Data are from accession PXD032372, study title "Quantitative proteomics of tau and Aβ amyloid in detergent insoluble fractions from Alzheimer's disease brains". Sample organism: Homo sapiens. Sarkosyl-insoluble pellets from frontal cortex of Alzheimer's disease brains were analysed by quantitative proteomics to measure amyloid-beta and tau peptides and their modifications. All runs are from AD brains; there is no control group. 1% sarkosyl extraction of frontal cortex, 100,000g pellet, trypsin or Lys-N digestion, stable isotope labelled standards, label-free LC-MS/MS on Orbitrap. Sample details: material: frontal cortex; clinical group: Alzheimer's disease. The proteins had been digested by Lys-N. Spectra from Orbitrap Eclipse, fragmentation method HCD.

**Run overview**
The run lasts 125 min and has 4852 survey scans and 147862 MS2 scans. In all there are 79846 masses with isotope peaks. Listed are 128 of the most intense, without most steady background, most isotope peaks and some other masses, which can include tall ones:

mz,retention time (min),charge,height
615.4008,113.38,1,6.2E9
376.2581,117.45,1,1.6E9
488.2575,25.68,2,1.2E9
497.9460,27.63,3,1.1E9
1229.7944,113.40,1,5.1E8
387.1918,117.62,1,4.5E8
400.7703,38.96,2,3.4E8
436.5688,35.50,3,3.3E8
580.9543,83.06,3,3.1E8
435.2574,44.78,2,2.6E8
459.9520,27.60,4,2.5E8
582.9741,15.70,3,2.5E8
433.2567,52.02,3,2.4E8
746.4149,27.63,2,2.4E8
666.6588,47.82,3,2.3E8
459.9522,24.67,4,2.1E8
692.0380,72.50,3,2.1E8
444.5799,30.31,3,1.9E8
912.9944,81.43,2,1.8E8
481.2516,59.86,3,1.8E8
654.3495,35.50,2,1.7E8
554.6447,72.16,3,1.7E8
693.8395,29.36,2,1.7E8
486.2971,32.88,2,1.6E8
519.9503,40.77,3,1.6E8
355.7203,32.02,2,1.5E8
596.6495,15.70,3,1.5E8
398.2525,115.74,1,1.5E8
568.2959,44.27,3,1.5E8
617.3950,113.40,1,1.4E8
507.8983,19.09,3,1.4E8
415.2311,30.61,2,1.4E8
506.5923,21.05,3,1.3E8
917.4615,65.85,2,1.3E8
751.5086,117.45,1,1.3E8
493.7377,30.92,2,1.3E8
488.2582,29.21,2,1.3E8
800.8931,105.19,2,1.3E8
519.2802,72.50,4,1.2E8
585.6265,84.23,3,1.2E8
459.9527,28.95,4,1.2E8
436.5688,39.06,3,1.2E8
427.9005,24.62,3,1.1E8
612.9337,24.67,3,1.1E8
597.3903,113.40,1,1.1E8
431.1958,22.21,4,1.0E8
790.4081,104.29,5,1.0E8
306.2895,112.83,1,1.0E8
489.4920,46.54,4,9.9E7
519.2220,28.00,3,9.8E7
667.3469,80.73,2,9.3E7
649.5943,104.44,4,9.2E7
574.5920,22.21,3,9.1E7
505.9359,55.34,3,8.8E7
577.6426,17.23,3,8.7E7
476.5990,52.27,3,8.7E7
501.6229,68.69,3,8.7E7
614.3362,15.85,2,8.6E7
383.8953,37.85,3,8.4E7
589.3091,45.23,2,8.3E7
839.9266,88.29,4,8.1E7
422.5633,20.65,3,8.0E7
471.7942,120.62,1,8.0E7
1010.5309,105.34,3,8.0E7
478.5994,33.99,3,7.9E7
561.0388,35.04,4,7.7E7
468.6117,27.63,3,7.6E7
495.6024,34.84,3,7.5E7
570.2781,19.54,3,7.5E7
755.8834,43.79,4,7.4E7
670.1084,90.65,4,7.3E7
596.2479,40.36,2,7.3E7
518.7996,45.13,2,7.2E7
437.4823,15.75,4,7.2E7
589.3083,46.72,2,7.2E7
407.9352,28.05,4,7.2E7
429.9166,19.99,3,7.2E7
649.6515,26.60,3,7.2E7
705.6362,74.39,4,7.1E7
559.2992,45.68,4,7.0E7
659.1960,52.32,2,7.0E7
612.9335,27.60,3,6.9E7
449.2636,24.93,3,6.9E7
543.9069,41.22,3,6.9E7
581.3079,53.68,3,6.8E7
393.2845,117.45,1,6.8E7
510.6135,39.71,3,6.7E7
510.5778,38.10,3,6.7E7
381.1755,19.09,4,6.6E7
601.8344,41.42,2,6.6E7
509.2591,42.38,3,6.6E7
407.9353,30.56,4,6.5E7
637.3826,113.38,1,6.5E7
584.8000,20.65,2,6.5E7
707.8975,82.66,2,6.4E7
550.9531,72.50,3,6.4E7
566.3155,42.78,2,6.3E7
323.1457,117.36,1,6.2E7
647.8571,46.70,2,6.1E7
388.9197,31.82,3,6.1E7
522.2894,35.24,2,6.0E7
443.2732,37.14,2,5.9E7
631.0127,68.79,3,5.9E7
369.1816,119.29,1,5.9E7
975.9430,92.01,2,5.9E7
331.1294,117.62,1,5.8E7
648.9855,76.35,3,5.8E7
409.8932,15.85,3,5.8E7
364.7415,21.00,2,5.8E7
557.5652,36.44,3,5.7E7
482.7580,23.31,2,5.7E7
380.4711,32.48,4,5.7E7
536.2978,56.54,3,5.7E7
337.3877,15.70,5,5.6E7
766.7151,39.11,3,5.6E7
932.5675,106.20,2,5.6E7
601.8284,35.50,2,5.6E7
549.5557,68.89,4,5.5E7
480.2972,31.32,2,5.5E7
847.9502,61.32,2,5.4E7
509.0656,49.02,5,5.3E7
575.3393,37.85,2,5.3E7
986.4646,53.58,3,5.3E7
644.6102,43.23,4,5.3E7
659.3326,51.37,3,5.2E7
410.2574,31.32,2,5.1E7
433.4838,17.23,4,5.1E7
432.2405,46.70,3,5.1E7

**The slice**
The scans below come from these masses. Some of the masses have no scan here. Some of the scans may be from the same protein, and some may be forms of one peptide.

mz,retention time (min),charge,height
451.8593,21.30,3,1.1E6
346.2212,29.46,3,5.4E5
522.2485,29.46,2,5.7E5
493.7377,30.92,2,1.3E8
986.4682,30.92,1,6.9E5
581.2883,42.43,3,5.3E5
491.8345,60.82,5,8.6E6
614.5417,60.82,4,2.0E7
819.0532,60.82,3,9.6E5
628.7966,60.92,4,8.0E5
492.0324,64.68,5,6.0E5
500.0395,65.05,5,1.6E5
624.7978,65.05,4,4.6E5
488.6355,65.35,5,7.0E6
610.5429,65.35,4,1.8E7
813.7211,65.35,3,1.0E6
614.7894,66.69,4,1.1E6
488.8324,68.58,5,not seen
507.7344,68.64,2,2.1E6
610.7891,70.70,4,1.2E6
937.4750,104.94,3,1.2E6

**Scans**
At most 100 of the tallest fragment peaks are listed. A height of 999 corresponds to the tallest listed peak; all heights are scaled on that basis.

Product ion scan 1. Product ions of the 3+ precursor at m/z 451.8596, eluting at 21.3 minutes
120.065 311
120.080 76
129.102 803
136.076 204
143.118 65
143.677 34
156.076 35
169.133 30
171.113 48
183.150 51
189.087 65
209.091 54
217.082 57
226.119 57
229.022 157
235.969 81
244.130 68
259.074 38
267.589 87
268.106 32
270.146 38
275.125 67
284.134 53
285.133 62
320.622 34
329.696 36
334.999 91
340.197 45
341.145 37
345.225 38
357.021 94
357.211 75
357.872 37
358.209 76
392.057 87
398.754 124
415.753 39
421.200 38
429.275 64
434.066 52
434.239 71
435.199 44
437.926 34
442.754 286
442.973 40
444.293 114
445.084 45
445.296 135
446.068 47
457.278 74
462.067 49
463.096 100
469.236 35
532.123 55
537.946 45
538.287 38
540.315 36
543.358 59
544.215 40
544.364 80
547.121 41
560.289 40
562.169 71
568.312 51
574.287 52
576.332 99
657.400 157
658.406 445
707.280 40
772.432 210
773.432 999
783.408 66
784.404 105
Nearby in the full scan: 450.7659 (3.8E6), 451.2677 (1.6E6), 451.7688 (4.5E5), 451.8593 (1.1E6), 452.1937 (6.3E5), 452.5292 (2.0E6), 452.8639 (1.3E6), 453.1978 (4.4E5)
Proposed sequence: not identified

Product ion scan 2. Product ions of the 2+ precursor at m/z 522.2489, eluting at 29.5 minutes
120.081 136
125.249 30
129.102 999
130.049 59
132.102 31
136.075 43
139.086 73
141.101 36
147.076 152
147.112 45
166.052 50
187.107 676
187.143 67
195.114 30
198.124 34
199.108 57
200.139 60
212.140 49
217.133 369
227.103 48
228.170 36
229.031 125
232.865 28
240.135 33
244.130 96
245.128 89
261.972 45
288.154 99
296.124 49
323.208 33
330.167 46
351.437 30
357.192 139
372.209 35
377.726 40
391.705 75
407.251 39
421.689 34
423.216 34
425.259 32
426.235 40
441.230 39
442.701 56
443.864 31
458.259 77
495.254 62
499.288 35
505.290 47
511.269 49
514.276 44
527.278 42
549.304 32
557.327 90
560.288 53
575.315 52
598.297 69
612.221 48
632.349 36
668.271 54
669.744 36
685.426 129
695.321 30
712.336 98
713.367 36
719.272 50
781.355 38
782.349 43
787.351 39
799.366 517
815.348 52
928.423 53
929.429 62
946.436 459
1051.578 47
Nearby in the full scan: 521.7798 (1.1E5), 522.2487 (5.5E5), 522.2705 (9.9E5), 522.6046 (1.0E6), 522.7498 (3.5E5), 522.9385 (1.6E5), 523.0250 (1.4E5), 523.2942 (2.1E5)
Proposed sequence: PFSNSH(cam)NAL
Posterior probability: 0.70
Competing matches: n/a
Peak assignments: 132.102 y_1 | 511.269 y_4 | 598.297 y_5 | 712.336 y_6 | 799.366 y_7 | 946.436 y_8 | 245.128 b_2 | 781.355 y_7-H2O | 782.349 y_7-NH3 | 928.423 y_8-H2O | 217.133 a_2 | 120.081 imm. F

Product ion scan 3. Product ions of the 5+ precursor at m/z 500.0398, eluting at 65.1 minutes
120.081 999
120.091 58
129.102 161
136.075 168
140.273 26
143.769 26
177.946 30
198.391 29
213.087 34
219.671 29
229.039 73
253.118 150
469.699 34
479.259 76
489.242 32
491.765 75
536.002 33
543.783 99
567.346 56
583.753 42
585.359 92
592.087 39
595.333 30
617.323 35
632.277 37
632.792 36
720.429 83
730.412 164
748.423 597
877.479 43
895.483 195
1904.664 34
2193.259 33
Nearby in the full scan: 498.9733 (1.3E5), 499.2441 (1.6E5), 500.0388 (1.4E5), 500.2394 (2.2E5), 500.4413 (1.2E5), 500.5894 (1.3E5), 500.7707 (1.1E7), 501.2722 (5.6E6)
Proposed sequence: KLRFPAEDEFPDLSAH(cam)NNHMA
Posterior probability: 0.15
Competing matches: KLRFPAEDEFPDLSAHNNH(cam)MA [0.15]
Peak assignments for the leading candidate: 469.699 y_8^2 | 583.753 y_10^2 | 632.277 y_11^2 | 479.259 b_8^2 | 543.783 b_9^2 | 617.323 b_10^2 | 120.081 imm. F

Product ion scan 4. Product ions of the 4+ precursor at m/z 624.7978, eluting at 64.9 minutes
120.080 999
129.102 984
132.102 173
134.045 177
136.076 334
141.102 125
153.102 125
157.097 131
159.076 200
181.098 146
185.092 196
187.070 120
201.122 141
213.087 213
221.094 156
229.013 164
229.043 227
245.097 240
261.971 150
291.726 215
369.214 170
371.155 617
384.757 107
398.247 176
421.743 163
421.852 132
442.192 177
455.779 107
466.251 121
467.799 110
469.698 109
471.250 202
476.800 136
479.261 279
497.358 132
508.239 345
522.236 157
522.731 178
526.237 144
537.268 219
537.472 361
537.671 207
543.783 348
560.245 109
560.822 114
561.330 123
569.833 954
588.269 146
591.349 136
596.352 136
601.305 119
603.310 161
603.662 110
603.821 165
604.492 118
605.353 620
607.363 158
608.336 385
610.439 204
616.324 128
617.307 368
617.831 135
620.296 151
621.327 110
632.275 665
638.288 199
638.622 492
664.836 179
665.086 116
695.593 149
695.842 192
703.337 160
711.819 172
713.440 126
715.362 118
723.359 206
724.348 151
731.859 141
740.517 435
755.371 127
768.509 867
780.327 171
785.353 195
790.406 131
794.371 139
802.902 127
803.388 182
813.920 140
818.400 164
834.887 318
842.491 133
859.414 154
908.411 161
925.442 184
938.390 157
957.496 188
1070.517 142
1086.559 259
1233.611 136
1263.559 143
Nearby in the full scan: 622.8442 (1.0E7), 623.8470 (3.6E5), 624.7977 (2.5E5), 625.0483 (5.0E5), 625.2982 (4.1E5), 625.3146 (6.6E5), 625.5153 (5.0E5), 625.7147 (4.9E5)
Proposed sequence: KLRFPAEDEFPDLSAH(cam)NNHMA
Posterior probability: 0.20
Competing matches: KLRFPAEDEFPDLSAHNNH(cam)MA [0.20]
Peak assignments for the leading candidate: 221.094 y_2 | 780.327 y_6 | 938.390 y_8 | 469.698 y_8^2 | 526.237 y_9^2 | 1263.559 y_11 | 632.275 y_11^2 | 421.852 y_11^3 | 713.440 b_6 | 842.491 b_7 | 421.743 b_7^2 | 957.496 b_8 | 479.261 b_8^2 | 1086.559 b_9 | 543.783 b_9^2 | 1233.611 b_10 | 617.307 b_10^2 | 723.359 b_12^2 | 620.296 prec-H2O^4 | 120.080 imm. F

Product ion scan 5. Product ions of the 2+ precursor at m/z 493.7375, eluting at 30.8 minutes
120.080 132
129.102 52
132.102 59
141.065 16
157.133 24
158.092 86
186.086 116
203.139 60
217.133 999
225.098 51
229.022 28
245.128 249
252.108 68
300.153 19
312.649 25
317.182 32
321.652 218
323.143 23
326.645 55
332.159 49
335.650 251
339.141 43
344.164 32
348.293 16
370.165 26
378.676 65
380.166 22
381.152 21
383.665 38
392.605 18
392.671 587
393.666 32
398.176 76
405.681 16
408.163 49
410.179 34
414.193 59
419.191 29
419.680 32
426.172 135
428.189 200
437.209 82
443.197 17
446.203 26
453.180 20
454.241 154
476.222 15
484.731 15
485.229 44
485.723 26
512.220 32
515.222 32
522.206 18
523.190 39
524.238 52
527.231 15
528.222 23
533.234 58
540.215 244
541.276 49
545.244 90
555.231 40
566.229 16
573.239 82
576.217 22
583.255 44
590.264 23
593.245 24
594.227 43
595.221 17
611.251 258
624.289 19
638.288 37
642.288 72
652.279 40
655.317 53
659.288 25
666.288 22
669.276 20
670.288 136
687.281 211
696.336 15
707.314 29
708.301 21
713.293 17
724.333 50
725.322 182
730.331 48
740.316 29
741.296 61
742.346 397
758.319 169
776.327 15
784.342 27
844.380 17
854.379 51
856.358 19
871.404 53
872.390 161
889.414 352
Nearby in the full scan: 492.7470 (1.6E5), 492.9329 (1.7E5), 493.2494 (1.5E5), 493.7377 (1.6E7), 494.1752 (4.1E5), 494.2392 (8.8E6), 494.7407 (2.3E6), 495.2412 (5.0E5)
Proposed sequence: PFSNSHNAL
Posterior probability: 0.99
Competing matches: n/a
Peak assignments: 132.102 y_1 | 203.139 y_2 | 317.182 y_3 | 454.241 y_4 | 541.276 y_5 | 655.317 y_6 | 742.346 y_7 | 889.414 y_8 | 245.128 b_2 | 332.159 b_3 | 446.203 b_4 | 533.234 b_5 | 670.288 b_6 | 335.650 b_6^2 | 784.342 b_7 | 392.671 b_7^2 | 428.189 b_8^2 | 300.153 y_3-NH3 | 437.209 y_4-NH3 | 638.288 y_6-NH3 | 724.333 y_7-H2O | 725.322 y_7-NH3 | 871.404 y_8-H2O | 872.390 y_8-NH3 | 515.222 b_5-H2O | 652.279 b_6-H2O | 326.645 b_6-H2O^2 | 383.665 b_7-H2O^2 | 419.680 b_8-NH3^2 | 217.133 a_2 | 484.731 prec-H2O^2 | 485.229 prec-NH3^2 | 158.092 internal NA-CO | 186.086 internal NA | 225.098 internal SH | 252.108 internal HN | 339.141 internal NSH | 410.179 internal SHNA | 426.172 internal SNSH | 120.080 imm. F

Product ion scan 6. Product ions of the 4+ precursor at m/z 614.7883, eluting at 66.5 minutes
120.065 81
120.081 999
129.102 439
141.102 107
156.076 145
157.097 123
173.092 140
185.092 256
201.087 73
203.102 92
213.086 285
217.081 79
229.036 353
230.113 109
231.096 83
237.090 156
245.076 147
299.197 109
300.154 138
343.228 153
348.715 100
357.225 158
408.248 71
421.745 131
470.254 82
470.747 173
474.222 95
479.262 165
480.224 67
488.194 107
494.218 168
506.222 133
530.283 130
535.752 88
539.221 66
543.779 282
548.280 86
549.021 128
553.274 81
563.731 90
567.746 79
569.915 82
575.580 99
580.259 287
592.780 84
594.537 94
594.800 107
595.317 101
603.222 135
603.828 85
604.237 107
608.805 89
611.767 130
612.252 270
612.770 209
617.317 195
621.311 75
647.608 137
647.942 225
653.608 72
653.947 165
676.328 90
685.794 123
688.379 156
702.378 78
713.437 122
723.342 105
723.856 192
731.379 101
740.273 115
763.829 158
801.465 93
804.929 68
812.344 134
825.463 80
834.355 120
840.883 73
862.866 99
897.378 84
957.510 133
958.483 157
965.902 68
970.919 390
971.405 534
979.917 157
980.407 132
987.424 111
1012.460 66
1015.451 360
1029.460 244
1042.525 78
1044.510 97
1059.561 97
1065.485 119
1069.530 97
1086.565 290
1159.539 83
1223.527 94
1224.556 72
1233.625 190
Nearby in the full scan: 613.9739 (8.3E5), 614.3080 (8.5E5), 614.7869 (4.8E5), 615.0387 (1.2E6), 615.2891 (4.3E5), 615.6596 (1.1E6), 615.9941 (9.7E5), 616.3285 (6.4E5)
Proposed sequence: KLRFPAEDEFPDLSAHN(deam)NHM(ox)A
Posterior probability: 0.80
Competing matches: KLRFPAEDEFPDLSAHNN(deam)HM(ox)A [0.15]
Peak assignments for the leading candidate: 237.090 y_2 | 488.194 y_4 | 603.222 y_5 | 740.273 y_6 | 506.222 y_9^2 | 563.731 y_10^2 | 1223.527 y_11 | 612.252 y_11^2 | 685.794 y_12^2 | 713.437 b_6 | 357.225 b_6^2 | 421.745 b_7^2 | 957.510 b_8 | 479.262 b_8^2 | 1086.565 b_9 | 543.779 b_9^2 | 1233.625 b_10 | 617.317 b_10^2 | 723.342 b_12^2 | 173.092 y_2-CH4SO | 539.221 y_5-CH4SO | 474.222 y_9-CH4SO^2 | 580.259 y_11-CH4SO^2 | 348.715 b_6-NH3^2 | 825.463 b_7-NH3 | 470.254 b_8-H2O^2 | 470.747 b_8-NH3^2 | 1069.530 b_9-NH3 | 608.805 b_10-NH3^2 | 120.081 imm. F

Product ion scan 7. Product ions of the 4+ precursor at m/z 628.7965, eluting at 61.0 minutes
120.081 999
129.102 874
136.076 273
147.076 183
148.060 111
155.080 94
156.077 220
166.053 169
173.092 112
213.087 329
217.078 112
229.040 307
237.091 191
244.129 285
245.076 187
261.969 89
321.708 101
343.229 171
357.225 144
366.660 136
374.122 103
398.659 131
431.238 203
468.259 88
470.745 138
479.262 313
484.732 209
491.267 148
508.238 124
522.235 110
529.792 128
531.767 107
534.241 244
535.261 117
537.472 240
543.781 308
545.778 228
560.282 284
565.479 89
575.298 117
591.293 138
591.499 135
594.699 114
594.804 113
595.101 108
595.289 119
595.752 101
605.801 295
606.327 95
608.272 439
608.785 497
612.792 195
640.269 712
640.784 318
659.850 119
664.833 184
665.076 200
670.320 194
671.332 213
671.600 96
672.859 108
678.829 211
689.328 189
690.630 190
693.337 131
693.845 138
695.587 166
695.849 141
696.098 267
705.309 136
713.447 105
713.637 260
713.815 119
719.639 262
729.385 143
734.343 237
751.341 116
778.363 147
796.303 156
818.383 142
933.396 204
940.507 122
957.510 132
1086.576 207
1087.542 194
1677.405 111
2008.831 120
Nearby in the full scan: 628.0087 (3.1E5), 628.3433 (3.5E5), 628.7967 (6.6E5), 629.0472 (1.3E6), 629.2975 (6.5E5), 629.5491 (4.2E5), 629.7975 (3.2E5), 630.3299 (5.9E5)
Proposed sequence: KLRFPAEDEFPDLSAH(cam)NNHM(ox)A
Posterior probability: 0.20
Competing matches: KLRFPAEDEFPDLSAHNNH(cam)M(ox)A [0.20]
Peak assignments for the leading candidate: 237.091 y_2 | 796.303 y_6 | 398.659 y_6^2 | 534.241 y_9^2 | 640.269 y_11^2 | 713.815 y_12^2 | 321.708 b_5^2 | 713.447 b_6 | 357.225 b_6^2 | 957.510 b_8 | 479.262 b_8^2 | 1086.576 b_9 | 543.781 b_9^2 | 173.092 y_2-CH4SO | 366.660 y_6-CH4SO^2 | 705.309 y_12-NH3^2 | 940.507 b_8-NH3 | 470.745 b_8-NH3^2 | 535.261 b_9-NH3^2 | 374.122 internal EDE | 120.081 imm. F

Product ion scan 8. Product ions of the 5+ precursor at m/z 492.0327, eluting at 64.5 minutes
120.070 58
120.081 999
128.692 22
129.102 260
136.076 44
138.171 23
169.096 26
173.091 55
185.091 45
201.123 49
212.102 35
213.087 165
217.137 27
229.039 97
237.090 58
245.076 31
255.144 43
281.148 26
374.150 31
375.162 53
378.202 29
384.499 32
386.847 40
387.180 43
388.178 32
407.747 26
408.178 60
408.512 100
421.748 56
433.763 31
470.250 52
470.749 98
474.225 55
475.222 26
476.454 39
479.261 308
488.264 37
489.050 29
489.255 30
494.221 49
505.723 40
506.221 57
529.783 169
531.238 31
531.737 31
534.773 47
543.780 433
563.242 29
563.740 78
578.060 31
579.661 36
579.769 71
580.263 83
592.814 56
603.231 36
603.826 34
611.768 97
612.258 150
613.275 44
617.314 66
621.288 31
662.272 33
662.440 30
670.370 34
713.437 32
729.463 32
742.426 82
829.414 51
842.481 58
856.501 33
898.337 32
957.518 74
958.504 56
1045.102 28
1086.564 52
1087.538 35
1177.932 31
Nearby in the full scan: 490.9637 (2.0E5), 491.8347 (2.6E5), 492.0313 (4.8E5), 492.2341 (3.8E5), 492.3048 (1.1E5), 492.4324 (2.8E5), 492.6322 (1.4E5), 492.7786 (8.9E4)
Proposed sequence: KLRFPAEDEFPDLSAHNN(deam)HM(ox)A
Posterior probability: 0.50
Competing matches: KLRFPAEDEFPDLSAHN(deam)NHM(ox)A [0.40]
Peak assignments for the leading candidate: 237.090 y_2 | 374.150 y_3 | 603.231 y_5 | 898.337 y_8 | 506.221 y_9^2 | 563.740 y_10^2 | 612.258 y_11^2 | 408.512 y_11^3 | 713.437 b_6 | 842.481 b_7 | 421.748 b_7^2 | 957.518 b_8 | 479.261 b_8^2 | 1086.564 b_9 | 543.780 b_9^2 | 617.314 b_10^2 | 173.091 y_2-CH4SO | 531.737 y_10-CH4SO^2 | 580.263 y_11-CH4SO^2 | 470.250 b_8-H2O^2 | 470.749 b_8-NH3^2 | 534.773 b_9-H2O^2 | 169.096 internal PA | 185.091 internal PD-CO | 201.123 internal LS | 213.087 internal PD | 245.076 internal ED | 120.081 imm. F

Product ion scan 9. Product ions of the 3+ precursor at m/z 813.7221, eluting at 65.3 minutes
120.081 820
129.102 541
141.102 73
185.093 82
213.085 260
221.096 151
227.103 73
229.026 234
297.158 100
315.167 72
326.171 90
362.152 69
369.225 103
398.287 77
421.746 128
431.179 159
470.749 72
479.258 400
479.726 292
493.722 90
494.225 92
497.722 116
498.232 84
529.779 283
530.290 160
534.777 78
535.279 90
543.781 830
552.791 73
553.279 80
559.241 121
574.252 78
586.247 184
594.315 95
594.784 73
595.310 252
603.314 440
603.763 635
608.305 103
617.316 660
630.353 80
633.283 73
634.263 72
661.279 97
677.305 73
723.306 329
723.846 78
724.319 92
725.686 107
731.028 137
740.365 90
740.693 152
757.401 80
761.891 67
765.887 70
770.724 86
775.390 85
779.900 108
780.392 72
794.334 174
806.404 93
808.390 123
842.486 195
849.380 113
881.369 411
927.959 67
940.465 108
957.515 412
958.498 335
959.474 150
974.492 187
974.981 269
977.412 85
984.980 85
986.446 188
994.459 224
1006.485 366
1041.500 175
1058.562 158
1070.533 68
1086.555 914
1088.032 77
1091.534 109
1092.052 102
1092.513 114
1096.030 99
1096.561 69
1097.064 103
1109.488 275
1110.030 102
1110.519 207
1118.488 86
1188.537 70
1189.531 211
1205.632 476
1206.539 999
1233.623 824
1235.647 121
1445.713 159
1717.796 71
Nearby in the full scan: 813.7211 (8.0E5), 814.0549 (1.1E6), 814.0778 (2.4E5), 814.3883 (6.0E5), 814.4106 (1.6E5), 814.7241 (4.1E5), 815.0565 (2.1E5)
Proposed sequence: KLRFPAEDEFPDLSAHNNHMA
Posterior probability: 0.99
Competing matches: n/a
Peak assignments: 221.096 y_2 | 586.247 y_5 | 723.306 y_6 | 362.152 y_6^2 | 794.334 y_7 | 881.369 y_8 | 994.459 y_9 | 497.722 y_9^2 | 1109.488 y_10 | 1206.539 y_11 | 603.763 y_11^2 | 677.305 y_12^2 | 398.287 b_3 | 842.486 b_7 | 421.746 b_7^2 | 957.515 b_8 | 479.258 b_8^2 | 1086.555 b_9 | 543.781 b_9^2 | 1233.623 b_10 | 617.316 b_10^2 | 1445.713 b_12 | 779.900 b_13^2 | 1041.500 b_18^2 | 1110.030 b_19^2 | 977.412 y_9-NH3 | 1188.537 y_11-H2O | 470.749 b_8-NH3^2 | 534.777 b_9-H2O^2 | 535.279 b_9-NH3^2 | 608.305 b_10-H2O^2 | 1058.562 a_9 | 1205.632 a_10 | 185.093 internal PD-CO | 213.085 internal PD | 326.171 internal PDL | 120.081 imm. F

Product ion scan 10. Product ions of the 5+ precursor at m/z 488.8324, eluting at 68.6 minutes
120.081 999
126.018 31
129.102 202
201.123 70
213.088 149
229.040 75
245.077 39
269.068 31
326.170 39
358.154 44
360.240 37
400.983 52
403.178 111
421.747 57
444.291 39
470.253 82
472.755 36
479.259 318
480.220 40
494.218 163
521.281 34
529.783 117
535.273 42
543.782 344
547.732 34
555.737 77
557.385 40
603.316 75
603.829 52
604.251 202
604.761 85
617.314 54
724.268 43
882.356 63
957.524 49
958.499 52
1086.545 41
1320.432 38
Compared with scan 9, the neutral mass is about 0.98 Da heavier. The peaks in common include scan 9's b_7^2, b_8, b_8^2, b_9, b_9^2 and b_10^2. Shifted by that mass, divided by the ion's charge: that scan's y_8 to 882.356, y_11^2 to 604.251.
Proposed sequence: KLRFPAEDEFPDLSAHNN(deam)HMA
Posterior probability: 0.50
Competing matches: KLRFPAEDEFPDLSAHN(deam)NHMA [0.35]
Peak assignments for the leading candidate: 358.154 y_3 | 882.356 y_8 | 555.737 y_10^2 | 604.251 y_11^2 | 403.178 y_11^3 | 421.747 b_7^2 | 957.524 b_8 | 479.259 b_8^2 | 1086.545 b_9 | 543.782 b_9^2 | 617.314 b_10^2 | 470.253 b_8-H2O^2 | 535.273 b_9-NH3^2 | 201.123 internal LS | 213.088 internal PD | 245.077 internal ED | 326.170 internal PDL | 120.081 imm. F

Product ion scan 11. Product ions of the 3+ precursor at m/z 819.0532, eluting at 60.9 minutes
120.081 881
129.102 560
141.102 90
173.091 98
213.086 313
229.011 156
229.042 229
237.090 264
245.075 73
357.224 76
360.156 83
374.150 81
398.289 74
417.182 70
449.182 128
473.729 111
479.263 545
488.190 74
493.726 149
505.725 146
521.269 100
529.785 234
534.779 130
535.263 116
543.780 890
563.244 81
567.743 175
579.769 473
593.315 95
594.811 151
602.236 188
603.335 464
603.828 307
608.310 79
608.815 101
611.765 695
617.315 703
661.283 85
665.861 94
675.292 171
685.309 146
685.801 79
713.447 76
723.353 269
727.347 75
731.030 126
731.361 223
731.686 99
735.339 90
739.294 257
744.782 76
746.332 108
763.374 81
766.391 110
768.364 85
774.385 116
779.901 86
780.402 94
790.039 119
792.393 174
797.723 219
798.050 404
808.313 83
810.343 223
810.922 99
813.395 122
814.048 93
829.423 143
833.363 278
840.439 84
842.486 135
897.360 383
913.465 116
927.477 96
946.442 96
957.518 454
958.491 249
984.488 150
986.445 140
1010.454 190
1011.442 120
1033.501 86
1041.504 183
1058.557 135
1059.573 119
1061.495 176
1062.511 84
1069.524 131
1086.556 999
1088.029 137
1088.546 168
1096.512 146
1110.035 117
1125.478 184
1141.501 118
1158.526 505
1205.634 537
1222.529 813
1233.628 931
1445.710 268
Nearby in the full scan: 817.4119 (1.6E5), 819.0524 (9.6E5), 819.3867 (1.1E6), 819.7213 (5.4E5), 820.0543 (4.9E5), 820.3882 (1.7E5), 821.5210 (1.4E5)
Against scan 9, the neutral mass is about 15.99 Da heavier. Shared peaks include scan 9's b_9, b_9^2, b_10, b_10^2, b_12, b_13^2, b_18^2 and b_19^2. Shifted by that mass: that scan's y_2 to 237.090, y_5 to 602.236, y_6 to 739.294, y_7 to 810.343, y_8 to 897.360.
Proposed sequence: KLRFPAEDEFPDLSAHNNHM(ox)A
Posterior probability: 0.99
Competing matches: n/a
Peak assignments: 237.090 y_2 | 374.150 y_3 | 488.190 y_4 | 602.236 y_5 | 739.294 y_6 | 810.343 y_7 | 897.360 y_8 | 449.182 y_8^2 | 1010.454 y_9 | 505.725 y_9^2 | 1125.478 y_10 | 563.244 y_10^2 | 1222.529 y_11 | 611.765 y_11^2 | 685.309 y_12^2 | 398.289 b_3 | 713.447 b_6 | 357.224 b_6^2 | 842.486 b_7 | 957.518 b_8 | 479.263 b_8^2 | 1086.556 b_9 | 543.780 b_9^2 | 1233.628 b_10 | 617.315 b_10^2 | 1445.710 b_12 | 723.353 b_12^2 | 779.901 b_13^2 | 927.477 b_16^2 | 984.488 b_17^2 | 1041.504 b_18^2 | 1110.035 b_19^2 | 173.091 y_2-CH4SO | 675.292 y_6-CH4SO | 746.332 y_7-CH4SO | 833.363 y_8-CH4SO | 473.729 y_9-CH4SO^2 | 1158.526 y_11-CH4SO | 579.769 y_11-CH4SO^2 | 1069.524 b_9-NH3 | 534.779 b_9-H2O^2 | 535.263 b_9-NH3^2 | 608.310 b_10-H2O^2 | 608.815 b_10-NH3^2 | 1205.634 a_10 | 797.723 prec-CH4SO^3 | 213.086 internal PD | 245.075 internal ED | 360.156 internal FPD | 120.081 imm. F | 780.402 b_13^2 isotope

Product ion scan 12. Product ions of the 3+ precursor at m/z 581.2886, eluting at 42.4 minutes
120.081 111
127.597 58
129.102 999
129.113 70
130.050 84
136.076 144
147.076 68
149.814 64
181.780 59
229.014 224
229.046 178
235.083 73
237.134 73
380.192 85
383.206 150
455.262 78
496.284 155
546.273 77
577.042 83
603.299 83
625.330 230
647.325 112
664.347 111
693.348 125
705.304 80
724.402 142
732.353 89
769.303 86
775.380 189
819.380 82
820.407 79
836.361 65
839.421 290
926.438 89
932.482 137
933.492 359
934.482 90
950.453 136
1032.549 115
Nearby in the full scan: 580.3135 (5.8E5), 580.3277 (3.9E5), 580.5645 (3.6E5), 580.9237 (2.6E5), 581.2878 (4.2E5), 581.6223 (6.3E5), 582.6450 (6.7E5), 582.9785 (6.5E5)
Proposed sequence: KIGSC(cam)TQQDVELHVQ
Posterior probability: 0.99
Competing matches: n/a
Peak assignments: 147.076 y_1 | 383.206 y_3 | 496.284 y_4 | 625.330 y_5 | 724.402 y_6 | 839.421 y_7 | 546.273 b_5 | 647.325 b_6 | 775.380 b_7 | 130.050 y_1-NH3 | 950.453 y_8-NH3 | 380.192 internal ELH

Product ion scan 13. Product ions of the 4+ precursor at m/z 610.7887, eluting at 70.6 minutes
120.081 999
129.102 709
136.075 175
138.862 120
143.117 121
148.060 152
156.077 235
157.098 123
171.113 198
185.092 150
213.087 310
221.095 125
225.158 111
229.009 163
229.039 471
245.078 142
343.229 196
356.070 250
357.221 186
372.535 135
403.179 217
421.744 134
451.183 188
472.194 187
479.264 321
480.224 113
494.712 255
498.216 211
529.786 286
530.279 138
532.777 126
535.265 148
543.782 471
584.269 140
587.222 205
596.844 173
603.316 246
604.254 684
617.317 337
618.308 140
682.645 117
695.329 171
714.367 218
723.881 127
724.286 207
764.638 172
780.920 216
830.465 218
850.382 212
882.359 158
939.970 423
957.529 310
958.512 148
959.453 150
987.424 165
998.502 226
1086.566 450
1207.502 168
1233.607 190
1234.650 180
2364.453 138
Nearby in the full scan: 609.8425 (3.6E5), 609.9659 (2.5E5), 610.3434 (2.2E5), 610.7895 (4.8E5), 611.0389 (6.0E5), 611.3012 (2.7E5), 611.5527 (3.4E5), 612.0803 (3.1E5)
Relative to scan 9, the neutral mass is about 0.98 Da heavier. Shared peaks include that scan's b_7^2, b_8, b_8^2, b_9, b_9^2, b_10, b_10^2 and y_2. Moved by the same mass, divided by the ion's charge: that scan's y_5 to 587.222, y_6 to 724.286, y_8 to 882.359, y_9^2 to 498.216, y_11 to 1207.502.
Proposed sequence: KLRFPAEDEFPDLSAHN(deam)NHMA
Posterior probability: 0.80
Competing matches: KLRFPAEDEFPDLSAHNN(deam)HMA [0.15]
Peak assignments for the leading candidate: 221.095 y_2 | 472.194 y_4 | 587.222 y_5 | 724.286 y_6 | 882.359 y_8 | 498.216 y_9^2 | 1207.502 y_11 | 604.254 y_11^2 | 403.179 y_11^3 | 357.221 b_6^2 | 421.744 b_7^2 | 957.529 b_8 | 479.264 b_8^2 | 1086.566 b_9 | 543.782 b_9^2 | 1233.607 b_10 | 617.317 b_10^2 | 225.158 b_2-NH3 | 535.265 b_9-NH3^2 | 185.092 internal PD-CO | 213.087 internal PD | 245.078 internal ED | 120.081 imm. F

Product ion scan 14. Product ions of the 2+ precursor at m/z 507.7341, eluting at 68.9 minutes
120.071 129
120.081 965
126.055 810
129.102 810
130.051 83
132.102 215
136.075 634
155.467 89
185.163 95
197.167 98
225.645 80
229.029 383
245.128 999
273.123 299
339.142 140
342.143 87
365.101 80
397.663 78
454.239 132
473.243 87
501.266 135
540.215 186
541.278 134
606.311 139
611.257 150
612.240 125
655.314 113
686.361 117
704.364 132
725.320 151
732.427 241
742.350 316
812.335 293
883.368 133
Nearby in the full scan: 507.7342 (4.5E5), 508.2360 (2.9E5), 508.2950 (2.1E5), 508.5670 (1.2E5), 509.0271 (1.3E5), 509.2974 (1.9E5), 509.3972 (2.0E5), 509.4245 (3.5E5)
Against scan 5, this peptide measures about 27.99 Da heavier. Recurring here: that scan's y_1, y_4, y_5, y_6 and y_7. Shifted by that mass: scan 5's b_2 to 273.123, b_7 to 812.335.
Proposed sequence: (fo)-PFSNSHNAL
Posterior probability: 0.80
Competing matches: n/a
Peak assignments: 132.102 y_1 | 454.239 y_4 | 541.278 y_5 | 655.314 y_6 | 742.350 y_7 | 126.055 b_1 | 273.123 b_2 | 812.335 b_7 | 883.368 b_8 | 725.320 y_7-NH3 | 342.143 b_3-H2O | 397.663 b_7-H2O^2 | 245.128 a_2 | 339.142 internal NSH | 120.081 imm. F

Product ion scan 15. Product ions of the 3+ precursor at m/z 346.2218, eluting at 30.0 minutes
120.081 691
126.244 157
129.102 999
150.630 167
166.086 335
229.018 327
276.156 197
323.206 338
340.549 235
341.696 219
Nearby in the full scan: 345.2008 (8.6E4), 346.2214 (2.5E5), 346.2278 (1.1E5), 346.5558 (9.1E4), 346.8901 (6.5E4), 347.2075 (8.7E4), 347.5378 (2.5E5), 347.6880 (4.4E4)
Proposed sequence: KLLGHLVKE
Posterior probability: 0.90
Competing matches: n/a
Peak assignments: 276.156 y_2 | 341.696 y_6^2 | 323.206 b_6-NH3^2 | 340.549 prec-NH3^3

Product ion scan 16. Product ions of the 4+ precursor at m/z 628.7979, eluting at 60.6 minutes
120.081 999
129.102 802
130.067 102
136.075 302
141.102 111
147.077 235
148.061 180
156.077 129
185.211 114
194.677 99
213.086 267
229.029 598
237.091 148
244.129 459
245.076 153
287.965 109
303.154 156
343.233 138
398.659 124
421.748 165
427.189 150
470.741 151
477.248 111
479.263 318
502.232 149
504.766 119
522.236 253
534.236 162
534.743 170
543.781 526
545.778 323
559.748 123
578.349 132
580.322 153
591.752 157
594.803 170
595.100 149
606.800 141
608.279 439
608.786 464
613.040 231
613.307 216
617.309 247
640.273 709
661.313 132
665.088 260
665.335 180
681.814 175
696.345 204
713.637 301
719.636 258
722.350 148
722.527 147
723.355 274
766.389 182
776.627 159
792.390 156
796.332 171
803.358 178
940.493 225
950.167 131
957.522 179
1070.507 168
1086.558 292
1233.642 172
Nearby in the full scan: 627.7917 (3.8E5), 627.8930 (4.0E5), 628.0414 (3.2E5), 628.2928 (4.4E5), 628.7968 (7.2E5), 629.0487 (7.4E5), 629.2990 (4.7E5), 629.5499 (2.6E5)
Proposed sequence: KLRFPAEDEFPDLSAH(cam)NNHM(ox)A
Posterior probability: 0.20
Competing matches: KLRFPAEDEFPDLSAHNNH(cam)M(ox)A [0.20]
Peak assignments for the leading candidate: 237.091 y_2 | 398.659 y_6^2 | 534.236 y_9^2 | 591.752 y_10^2 | 640.273 y_11^2 | 427.189 y_11^3 | 421.748 b_7^2 | 957.522 b_8 | 479.263 b_8^2 | 1086.558 b_9 | 543.781 b_9^2 | 1233.642 b_10 | 617.309 b_10^2 | 723.355 b_12^2 | 803.358 y_7-CH4SO | 608.279 y_11-CH4SO^2 | 940.493 b_8-NH3 | 470.741 b_8-NH3^2 | 120.081 imm. F | 608.786 y_11-CH4SO^2 isotope

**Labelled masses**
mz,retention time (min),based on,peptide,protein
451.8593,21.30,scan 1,unlabelled,-
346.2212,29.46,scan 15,KLLGHLVKE,DARS1
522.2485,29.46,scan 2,PFSNSH(cam)NAL (uncertain),"CKB, if the peptide is right"
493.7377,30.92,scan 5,PFSNSHNAL,CKB
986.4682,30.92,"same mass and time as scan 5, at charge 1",PFSNSHNAL,CKB
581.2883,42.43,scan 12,KIGSC(cam)TQQDVELHVQ,DARS1
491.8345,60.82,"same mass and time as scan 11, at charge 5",KLRFPAEDEFPDLSAHNNHM(ox)A,CKB
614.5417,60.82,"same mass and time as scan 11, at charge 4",KLRFPAEDEFPDLSAHNNHM(ox)A,CKB
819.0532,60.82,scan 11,KLRFPAEDEFPDLSAHNNHM(ox)A,CKB
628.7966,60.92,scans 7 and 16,KLRFPAEDEFPDLSAH(cam)NNHM(ox)A (only a guess),"CKB, if the peptide is right"
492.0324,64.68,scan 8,KLRFPAEDEFPDLSAHNN(deam)HM(ox)A (site uncertain),CKB
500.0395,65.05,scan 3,KLRFPAEDEFPDLSAH(cam)NNHMA (only a guess),"CKB, if the peptide is right"
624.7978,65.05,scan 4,KLRFPAEDEFPDLSAH(cam)NNHMA (only a guess),"CKB, if the peptide is right"
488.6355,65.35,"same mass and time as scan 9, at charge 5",KLRFPAEDEFPDLSAHNNHMA,CKB
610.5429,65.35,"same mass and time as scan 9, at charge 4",KLRFPAEDEFPDLSAHNNHMA,CKB
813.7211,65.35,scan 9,KLRFPAEDEFPDLSAHNNHMA,CKB
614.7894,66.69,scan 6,KLRFPAEDEFPDLSAHN(deam)NHM(ox)A (site uncertain),CKB
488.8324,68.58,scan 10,KLRFPAEDEFPDLSAHNN(deam)HMA (site uncertain),CKB
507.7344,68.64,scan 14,(fo)-PFSNSHNAL (uncertain),"CKB, if the peptide is right"
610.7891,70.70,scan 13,KLRFPAEDEFPDLSAHN(deam)NHMA (site uncertain),CKB
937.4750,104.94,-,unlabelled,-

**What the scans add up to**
- Scans 5, 6, 8, 9, 10, 11 and 13: 2 peptides of Creatine kinase B-type (CKB, P12277). These scans cover residues 2-31 of its 381 residues. Scans 2, 3, 4, 7, 14 and 16 may belong here too.
- Scans 12 and 15: 2 peptides of Aspartate--tRNA ligase, cytoplasmic (DARS1, P14868). These scans cover residues 126-140 and 374-382 of its 501 residues.